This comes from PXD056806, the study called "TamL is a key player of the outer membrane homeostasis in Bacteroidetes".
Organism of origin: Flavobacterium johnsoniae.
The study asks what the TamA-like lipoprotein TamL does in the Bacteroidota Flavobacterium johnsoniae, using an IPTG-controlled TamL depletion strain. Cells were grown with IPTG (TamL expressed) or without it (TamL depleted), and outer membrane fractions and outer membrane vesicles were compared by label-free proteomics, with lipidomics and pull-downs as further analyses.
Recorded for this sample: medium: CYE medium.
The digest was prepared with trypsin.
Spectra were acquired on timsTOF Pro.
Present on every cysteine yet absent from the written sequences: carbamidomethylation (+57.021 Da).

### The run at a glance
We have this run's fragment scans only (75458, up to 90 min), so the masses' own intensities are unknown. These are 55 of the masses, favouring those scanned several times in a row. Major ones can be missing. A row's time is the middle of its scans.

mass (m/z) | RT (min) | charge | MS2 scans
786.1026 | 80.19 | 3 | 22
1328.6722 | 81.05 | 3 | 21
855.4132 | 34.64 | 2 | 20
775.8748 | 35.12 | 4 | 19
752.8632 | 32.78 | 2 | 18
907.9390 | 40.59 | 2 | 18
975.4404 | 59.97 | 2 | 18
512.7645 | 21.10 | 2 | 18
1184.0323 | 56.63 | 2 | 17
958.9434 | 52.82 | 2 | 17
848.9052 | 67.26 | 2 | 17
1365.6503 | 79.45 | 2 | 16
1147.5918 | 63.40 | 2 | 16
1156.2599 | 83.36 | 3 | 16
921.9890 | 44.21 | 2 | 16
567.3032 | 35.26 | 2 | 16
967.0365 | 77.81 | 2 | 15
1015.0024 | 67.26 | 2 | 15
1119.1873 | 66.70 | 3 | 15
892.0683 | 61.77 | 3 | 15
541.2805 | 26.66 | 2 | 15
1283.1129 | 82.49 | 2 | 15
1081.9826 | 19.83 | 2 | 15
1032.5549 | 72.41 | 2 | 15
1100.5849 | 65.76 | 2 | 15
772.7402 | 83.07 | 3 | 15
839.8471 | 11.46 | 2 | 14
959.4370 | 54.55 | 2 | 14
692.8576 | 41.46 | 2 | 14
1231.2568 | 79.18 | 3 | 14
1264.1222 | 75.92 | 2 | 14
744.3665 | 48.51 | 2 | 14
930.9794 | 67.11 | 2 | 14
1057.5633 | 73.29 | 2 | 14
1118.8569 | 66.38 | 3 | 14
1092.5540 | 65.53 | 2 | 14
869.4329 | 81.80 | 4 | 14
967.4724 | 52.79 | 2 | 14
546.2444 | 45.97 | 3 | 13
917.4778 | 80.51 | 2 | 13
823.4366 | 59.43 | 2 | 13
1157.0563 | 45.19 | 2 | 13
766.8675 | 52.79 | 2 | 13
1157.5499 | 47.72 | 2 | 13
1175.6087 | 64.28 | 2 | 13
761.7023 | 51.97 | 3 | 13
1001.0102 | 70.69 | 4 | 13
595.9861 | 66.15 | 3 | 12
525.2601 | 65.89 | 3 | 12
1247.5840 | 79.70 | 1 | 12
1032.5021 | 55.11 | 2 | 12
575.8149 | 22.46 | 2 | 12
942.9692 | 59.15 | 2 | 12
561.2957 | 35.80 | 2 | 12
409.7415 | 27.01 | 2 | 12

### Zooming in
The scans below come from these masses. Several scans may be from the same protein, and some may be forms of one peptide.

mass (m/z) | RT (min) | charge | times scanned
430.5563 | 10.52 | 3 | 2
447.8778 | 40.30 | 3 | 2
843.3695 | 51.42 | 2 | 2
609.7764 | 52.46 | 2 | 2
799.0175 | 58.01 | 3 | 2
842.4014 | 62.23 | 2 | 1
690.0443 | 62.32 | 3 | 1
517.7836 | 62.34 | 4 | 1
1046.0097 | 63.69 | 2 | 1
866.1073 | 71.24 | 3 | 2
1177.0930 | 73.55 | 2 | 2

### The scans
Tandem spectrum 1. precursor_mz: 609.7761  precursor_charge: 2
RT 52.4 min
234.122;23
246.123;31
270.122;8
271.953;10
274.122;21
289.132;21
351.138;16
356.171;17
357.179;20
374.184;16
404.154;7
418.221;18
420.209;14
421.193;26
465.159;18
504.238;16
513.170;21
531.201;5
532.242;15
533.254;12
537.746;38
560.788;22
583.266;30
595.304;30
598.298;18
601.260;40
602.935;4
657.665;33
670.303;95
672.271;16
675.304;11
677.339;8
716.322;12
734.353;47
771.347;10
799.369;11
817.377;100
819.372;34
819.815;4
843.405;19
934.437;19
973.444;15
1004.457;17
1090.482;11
Best candidate: AGSWFSYGDTK
Estimated confidence: almost certain
Lower-ranked matches: none
From: Protein RecA (recA, A5FLA2)
Fragment ions:
420.209 → y4+
583.266 → y5+
670.303 → y6+
817.377 → y7+
1090.482 → y9+
601.260 → parent-NH3++

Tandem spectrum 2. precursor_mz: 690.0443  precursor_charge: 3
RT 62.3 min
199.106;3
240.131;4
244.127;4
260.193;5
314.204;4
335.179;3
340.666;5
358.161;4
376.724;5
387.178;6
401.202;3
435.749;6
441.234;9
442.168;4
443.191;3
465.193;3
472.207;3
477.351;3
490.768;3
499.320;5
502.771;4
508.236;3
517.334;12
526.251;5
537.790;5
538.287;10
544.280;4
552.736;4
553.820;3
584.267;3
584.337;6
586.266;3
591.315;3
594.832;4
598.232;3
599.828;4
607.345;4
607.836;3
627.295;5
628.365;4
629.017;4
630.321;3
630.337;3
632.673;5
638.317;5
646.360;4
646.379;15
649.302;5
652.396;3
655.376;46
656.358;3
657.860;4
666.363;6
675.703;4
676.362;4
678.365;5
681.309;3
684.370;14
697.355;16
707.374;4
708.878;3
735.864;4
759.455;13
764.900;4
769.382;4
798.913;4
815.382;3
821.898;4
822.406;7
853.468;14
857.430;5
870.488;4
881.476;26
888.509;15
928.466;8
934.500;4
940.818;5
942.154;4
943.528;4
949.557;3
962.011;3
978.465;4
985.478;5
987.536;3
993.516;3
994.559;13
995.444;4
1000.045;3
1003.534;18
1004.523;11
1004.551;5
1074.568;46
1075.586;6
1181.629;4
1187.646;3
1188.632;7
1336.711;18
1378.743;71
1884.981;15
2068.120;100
Best candidate: ALIKDNPELADELEEKIK
Estimated confidence: almost certain
Lower-ranked matches: none
From: Protein RecA (recA, A5FLA2)
Fragment ions:
260.193 → y2+
517.334 → y4+
646.379 → y5+
759.455 → y6+
888.509 → y7+
1003.534 → y8+
1074.568 → y9+
537.790 → y9++
1187.646 → y10+
707.374 → y12++
821.898 → y14++
666.363 → y17+++
655.376 → b6+
376.724 → b7++
881.476 → b8+
441.234 → b8++
994.559 → b9+
499.320 → y4-H2O+
628.365 → y5-H2O+
870.488 → y7-H2O+
435.749 → y7-H2O++
684.370 → parent-NH3+++
2068.120 → parent+
358.161 → int(DEL)
526.251 → int(PELAD)
822.406 → y14++ 13C

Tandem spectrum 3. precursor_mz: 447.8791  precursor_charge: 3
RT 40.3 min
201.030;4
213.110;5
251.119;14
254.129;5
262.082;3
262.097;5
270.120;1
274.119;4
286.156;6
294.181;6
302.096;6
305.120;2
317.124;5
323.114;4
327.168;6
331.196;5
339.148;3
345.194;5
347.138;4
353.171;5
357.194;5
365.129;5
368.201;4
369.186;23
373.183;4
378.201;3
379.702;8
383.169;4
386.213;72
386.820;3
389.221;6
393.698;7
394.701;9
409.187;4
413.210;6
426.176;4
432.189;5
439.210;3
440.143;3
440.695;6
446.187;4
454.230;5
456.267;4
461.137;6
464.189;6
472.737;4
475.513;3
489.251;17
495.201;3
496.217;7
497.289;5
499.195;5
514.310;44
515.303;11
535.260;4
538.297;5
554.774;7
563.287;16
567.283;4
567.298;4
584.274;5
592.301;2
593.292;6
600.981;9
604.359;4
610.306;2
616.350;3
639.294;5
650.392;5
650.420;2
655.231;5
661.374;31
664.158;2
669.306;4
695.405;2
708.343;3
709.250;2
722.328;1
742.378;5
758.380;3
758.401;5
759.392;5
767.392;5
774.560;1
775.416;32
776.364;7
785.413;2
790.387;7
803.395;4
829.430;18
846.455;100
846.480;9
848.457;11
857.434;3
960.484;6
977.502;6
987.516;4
Best candidate: GCFMANFKPNR
Estimated confidence: almost certain
Lower-ranked matches: none
From: GldK (gldK, Q5EGM5)
Fragment ions:
386.213 → y3+
514.310 → y4+
661.374 → y5+
331.196 → y5++
775.416 → y6+
846.455 → y7+
977.502 → y8+
489.251 → y8++
365.129 → b3+
368.201 → y3-H2O+
369.186 → y3-NH3+
497.289 → y4-NH3+
758.401 → y6-NH3+
379.702 → y6-NH3++
829.430 → y7-NH3+
960.484 → y8-NH3+
317.124 → int(MAN)

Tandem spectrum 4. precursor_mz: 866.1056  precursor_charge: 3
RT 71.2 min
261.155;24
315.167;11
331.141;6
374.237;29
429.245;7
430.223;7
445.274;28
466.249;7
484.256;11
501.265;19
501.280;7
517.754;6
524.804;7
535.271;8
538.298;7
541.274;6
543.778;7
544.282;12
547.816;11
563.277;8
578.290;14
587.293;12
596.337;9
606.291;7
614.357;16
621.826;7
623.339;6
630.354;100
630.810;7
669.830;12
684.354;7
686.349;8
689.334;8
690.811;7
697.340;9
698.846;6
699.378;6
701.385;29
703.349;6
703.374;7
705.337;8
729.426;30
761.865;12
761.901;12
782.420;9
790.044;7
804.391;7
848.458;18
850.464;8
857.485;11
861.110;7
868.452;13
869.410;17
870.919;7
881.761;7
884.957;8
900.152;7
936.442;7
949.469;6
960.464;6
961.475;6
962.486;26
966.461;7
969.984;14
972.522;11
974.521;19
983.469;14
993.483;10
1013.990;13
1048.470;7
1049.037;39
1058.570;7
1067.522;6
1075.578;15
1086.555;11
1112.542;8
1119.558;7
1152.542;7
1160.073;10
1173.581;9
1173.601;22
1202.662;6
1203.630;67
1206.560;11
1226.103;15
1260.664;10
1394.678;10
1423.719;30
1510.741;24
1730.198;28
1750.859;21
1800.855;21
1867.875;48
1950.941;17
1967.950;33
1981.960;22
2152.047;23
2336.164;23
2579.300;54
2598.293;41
Best candidate: DKASVLSFNLQGYSNDQVGQALNK
Estimated confidence: almost certain
Lower-ranked matches: none
From: cysteine desulfurase (Fjoh_4655, A5FAW9)
Fragment ions:
261.155 → y2+
374.237 → y3+
445.274 → y4+
630.354 → y6+
729.426 → y7+
857.485 → y8+
429.245 → y8++
972.522 → y9+
1086.555 → y10+
543.778 → y10++
1173.581 → y11+
587.293 → y11++
697.340 → y13++
315.167 → b3+
501.265 → b5+
614.357 → b6+
701.385 → b7+
848.458 → b8+
962.486 → b9+
1075.578 → b10+
538.298 → b10++
1203.630 → b11+
1260.664 → b12+
1423.719 → b13+
1510.741 → b14+
1867.875 → b17+
2152.047 → b20+
2336.164 → b22+
535.271 → y10-NH3++
578.290 → y11-H2O++
983.469 → y18-NH3++
596.337 → b6-H2O+
684.354 → b7-NH3+
1058.570 → b10-NH3+
621.826 → b12-H2O++
703.349 → b13-H2O++
804.391 → b15-NH3++
1067.522 → b20-H2O++
1160.073 → b22-NH3++

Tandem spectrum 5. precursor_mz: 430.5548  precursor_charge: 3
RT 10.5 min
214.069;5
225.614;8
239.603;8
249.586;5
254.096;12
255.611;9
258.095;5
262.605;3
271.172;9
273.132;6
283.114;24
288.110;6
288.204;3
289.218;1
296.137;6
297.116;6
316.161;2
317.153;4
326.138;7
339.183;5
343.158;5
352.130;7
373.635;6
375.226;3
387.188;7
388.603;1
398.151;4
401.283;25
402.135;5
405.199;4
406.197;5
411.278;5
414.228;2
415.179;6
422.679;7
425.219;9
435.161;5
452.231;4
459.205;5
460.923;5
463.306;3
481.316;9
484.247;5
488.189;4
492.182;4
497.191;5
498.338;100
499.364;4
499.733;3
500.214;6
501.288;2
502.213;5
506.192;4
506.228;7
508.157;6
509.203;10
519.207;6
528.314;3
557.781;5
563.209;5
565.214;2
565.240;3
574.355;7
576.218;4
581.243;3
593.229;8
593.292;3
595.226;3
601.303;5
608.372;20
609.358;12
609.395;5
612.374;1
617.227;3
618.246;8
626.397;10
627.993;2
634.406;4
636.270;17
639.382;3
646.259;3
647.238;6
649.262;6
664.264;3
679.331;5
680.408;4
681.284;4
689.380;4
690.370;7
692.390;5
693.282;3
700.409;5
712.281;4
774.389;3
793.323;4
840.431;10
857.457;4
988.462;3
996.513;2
Best candidate: TGHHCAQPILR
Estimated confidence: almost certain
Lower-ranked matches: none
From: cysteine desulfurase (Fjoh_4655, A5FAW9)
Fragment ions:
288.204 → y2+
401.283 → y3+
498.338 → y4+
626.397 → y5+
857.457 → y7+
296.137 → b3+
593.229 → b5+
297.116 → b5++
664.264 → b6+
271.172 → y2-NH3+
481.316 → y4-NH3+
680.408 → y6-NH3+
840.431 → y7-NH3+
557.781 → y9-NH3++
415.179 → b4-H2O+
288.110 → b5-H2O++
646.259 → b6-H2O+
636.270 → a6+
497.191 → int(HCAQ)
506.192 → int(HHCA)

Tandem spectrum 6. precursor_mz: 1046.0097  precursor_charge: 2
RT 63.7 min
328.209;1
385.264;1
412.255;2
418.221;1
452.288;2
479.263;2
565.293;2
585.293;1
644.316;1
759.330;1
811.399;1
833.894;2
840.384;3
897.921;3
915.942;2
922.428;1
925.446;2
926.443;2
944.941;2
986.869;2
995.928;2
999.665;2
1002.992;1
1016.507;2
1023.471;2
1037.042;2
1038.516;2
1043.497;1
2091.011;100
Best candidate: NAILHYINETGNADFVDGK
Estimated confidence: about even
Lower-ranked matches: none
From: GH3 auxin-responsive promoter (SAMN05444388_101920, A0A1M5HMD0), if the peptide is right
Fragment ions:
565.293 → y5+
922.428 → y9+
1023.471 → y10+
840.384 → y15++
412.255 → b4+
585.293 → b10++
944.941 → y17-NH3++
2091.011 → parent+

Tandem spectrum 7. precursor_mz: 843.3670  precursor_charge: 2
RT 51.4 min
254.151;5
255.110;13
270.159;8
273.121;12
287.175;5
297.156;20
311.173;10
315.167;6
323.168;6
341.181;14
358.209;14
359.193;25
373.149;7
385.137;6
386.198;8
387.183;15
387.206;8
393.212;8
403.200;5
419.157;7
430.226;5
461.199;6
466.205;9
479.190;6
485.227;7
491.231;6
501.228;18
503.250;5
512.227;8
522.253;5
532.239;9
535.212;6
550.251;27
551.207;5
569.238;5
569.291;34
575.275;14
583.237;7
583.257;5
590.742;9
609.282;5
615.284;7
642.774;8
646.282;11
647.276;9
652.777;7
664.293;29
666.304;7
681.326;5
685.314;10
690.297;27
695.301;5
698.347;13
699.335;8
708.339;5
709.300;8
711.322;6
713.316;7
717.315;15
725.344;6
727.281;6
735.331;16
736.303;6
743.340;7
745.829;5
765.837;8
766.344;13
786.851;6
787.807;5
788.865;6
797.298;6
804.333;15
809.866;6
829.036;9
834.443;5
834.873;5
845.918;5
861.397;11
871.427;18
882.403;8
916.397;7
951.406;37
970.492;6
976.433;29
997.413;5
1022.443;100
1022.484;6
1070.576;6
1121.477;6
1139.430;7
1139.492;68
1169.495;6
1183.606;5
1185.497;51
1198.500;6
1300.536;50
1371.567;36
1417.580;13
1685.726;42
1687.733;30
Best candidate: GGSIADYAFNDSEPDK
Estimated confidence: almost certain
Lower-ranked matches: none
From: GldK (gldK, Q5EGM5)
Fragment ions:
359.193 → y3+
575.275 → y5+
690.297 → y6+
804.333 → y7+
951.406 → y8+
1022.443 → y9+
1185.497 → y10+
1300.536 → y11+
1371.567 → y12+
315.167 → b4+
386.198 → b5+
501.228 → b6+
664.293 → b7+
735.331 → b8+
882.403 → b9+
1198.500 → b12+
341.181 → y3-H2O+
297.156 → b4-H2O+
646.282 → b7-H2O+
717.315 → b8-H2O+
358.209 → a5+
1685.726 → parent+

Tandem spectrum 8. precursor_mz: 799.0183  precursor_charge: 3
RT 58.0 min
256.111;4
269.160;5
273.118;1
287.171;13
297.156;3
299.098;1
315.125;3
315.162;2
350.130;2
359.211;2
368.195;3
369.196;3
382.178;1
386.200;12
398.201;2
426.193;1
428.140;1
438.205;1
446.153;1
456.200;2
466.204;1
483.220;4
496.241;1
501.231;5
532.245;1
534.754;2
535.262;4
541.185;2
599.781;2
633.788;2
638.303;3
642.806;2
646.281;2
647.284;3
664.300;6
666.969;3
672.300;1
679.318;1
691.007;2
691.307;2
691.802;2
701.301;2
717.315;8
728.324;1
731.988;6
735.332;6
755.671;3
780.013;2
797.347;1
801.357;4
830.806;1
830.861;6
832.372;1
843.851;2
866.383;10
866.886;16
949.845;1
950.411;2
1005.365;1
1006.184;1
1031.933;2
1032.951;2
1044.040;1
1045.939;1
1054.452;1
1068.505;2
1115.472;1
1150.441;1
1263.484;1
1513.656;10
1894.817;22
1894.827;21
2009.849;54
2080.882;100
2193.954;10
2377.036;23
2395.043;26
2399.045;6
Relative to scan 7, this peptide measures about 709.31 Da heavier. Recurring here: that scan's b4+, b5+, b6+, b7+ and b8+. Moved by the same mass: that scan's y3+ to 1068.505 (y9+ here), y7+ to 1513.656 (y13+ here), y10+ to 1894.817 (y16+ here), y11+ to 2009.849 (y17+ here), y12+ to 2080.882 (y18+ here).
Best candidate: GGSIADYAFNDSEPDKMTAYDK
Estimated confidence: highly likely
Lower-ranked matches: none
From: GldK (gldK, Q5EGM5)
Fragment ions:
496.241 → y4+
728.324 → y6+
1068.505 → y9+
534.754 → y9++
1513.656 → y13+
830.861 → y14++
866.383 → y15++
1894.817 → y16+
2009.849 → y17+
2080.882 → y18+
2193.954 → y19+
780.013 → y21+++
315.162 → b4+
386.200 → b5+
501.231 → b6+
664.300 → b7+
735.332 → b8+
950.411 → b18++
633.788 → y11-H2O++
691.307 → y12-H2O++
691.802 → y12-NH3++
1031.933 → y18-H2O++
297.156 → b4-H2O+
368.195 → b5-H2O+
483.220 → b6-H2O+
646.281 → b7-H2O+
717.315 → b8-H2O+
287.171 → a4+
2395.043 → parent+
382.178 → int(YAF)
446.153 → int(NDSE)
866.886 → y15++ 13C

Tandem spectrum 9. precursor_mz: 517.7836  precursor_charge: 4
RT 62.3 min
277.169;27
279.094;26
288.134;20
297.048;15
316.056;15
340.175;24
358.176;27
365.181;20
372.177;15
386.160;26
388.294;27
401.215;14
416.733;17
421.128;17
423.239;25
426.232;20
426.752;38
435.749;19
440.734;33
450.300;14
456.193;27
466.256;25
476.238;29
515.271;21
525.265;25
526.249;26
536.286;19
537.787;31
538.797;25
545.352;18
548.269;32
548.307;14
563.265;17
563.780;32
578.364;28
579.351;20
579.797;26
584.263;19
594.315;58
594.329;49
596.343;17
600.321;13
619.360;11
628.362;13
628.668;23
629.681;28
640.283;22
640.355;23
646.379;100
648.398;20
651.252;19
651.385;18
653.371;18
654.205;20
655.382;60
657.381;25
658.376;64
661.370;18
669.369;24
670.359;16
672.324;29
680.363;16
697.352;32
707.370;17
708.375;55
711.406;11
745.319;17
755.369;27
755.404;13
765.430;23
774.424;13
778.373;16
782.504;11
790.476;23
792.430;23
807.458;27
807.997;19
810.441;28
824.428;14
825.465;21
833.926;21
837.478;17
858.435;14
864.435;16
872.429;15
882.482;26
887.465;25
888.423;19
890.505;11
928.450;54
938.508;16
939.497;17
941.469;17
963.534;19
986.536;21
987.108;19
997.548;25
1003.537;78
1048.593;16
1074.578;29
Same neutral mass as scan 2, at another charge and at about the same time. The peaks in common include scan 2's b6+, y5+, y8+, y9+, y9++ and y12++.
Best candidate: ALIKDNPELADELEEKIK
Estimated confidence: highly likely
Lower-ranked matches: none
From: Protein RecA (recA, A5FLA2)
Fragment ions:
388.294 → y3+
646.379 → y5+
1003.537 → y8+
1074.578 → y9+
537.787 → y9++
594.329 → y10++
707.370 → y12++
548.269 → y14+++
628.668 → y16+++
655.382 → b6+
628.362 → y5-H2O+
435.749 → y7-H2O++
755.404 → y13-H2O++
864.435 → b8-NH3+
372.177 → int(ELE)
526.249 → int(PELAD)

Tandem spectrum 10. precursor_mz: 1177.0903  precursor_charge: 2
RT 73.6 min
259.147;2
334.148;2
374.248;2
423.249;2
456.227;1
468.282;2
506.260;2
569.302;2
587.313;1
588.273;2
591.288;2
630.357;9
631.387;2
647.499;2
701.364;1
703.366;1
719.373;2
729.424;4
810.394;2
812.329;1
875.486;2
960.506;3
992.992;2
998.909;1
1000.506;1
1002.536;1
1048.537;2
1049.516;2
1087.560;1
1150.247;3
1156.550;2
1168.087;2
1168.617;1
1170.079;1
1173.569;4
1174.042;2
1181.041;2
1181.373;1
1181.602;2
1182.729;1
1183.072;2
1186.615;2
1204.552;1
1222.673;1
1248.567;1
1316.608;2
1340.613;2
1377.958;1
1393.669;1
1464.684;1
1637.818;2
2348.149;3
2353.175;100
Against scan 4, this peptide measures about 243.13 Da lighter. Shared peaks include scan 4's y6+ and y7+. Shifted by that mass: scan 4's b9+ to 719.373 (b7+ here), b11+ to 960.506 (b9+ here).
Best candidate: ASVLSFNLQGYSNDQVGQALNK
Estimated confidence: highly likely
Lower-ranked matches: none
From: cysteine desulfurase (Fjoh_4655, A5FAW9)
Fragment ions:
630.357 → y6+
729.424 → y7+
1393.669 → y13+
719.373 → b7+
960.506 → b9+
1156.550 → y11-NH3+
587.313 → b6-H2O+
701.364 → b7-H2O+
1000.506 → b10-NH3+
1168.087 → parent-H2O++
2353.175 → parent+

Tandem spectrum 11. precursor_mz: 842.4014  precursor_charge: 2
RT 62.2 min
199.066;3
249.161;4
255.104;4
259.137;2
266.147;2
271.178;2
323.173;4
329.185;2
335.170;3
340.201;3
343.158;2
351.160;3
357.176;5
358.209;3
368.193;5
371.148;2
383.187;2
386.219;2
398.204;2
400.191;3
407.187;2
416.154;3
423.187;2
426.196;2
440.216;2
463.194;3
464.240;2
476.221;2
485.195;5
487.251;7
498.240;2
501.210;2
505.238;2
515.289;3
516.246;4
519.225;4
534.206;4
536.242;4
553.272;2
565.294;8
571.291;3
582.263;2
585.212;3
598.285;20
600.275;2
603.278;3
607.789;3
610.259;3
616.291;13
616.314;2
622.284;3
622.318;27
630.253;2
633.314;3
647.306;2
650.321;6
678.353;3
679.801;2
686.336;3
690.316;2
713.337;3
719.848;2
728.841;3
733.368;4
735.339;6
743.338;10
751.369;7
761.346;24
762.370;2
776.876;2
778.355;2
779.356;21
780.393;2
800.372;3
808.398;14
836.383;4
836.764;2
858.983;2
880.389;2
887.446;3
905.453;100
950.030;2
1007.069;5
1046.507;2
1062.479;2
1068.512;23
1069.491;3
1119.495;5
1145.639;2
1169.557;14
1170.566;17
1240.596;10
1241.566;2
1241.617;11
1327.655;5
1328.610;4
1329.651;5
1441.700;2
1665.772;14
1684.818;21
Best candidate: GGLESATYPWGGPYTK
Estimated confidence: almost certain
Lower-ranked matches: none
From: GldK (gldK, Q5EGM5)
Fragment ions:
565.294 → y5+
622.318 → y6+
808.398 → y7+
905.453 → y8+
1068.512 → y9+
1169.557 → y10+
1240.596 → y11+
728.841 → y13++
357.176 → b4+
616.291 → b7+
779.356 → b8+
1062.479 → b10+
1119.495 → b11+
887.446 → y8-H2O+
776.876 → y14-NH3++
426.196 → b5-H2O+
598.285 → b7-H2O+
761.346 → b8-H2O+
423.187 → int(SATY)
1170.566 → y10+ 13C

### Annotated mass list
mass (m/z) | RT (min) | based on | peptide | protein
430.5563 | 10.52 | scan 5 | TGHHCAQPILR | cysteine desulfurase (A5FAW9)
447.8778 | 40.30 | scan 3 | GCFMANFKPNR | gldK
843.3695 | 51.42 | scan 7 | GGSIADYAFNDSEPDK | gldK
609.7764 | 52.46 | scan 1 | AGSWFSYGDTK | recA
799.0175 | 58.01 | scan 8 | GGSIADYAFNDSEPDKMTAYDK | gldK
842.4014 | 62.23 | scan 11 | GGLESATYPWGGPYTK | gldK
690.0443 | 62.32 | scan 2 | ALIKDNPELADELEEKIK | recA
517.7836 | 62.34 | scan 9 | ALIKDNPELADELEEKIK | recA
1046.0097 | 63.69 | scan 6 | NAILHYINETGNADFVDGK (uncertain) | GH3 auxin-responsive promoter (A0A1M5HMD0), if the peptide is right
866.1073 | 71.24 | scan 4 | DKASVLSFNLQGYSNDQVGQALNK | cysteine desulfurase (A5FAW9)
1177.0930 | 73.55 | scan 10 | ASVLSFNLQGYSNDQVGQALNK | cysteine desulfurase (A5FAW9)

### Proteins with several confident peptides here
- Scans 1, 2 and 9: 2 peptides of Protein RecA (recA, A5FLA2). These scans cover residues 289-299 and 309-326 of its 335 residues.
- Scans 3, 7, 8 and 11: 4 peptides of GldK (gldK, Q5EGM5). These scans cover residues 122-143, 323-338 and 342-352 of its 464 residues.
- Scans 4, 5 and 10: 3 peptides of cysteine desulfurase (Fjoh_4655, A5FAW9). These scans cover residues 568-591 and 598-608 of its 644 residues.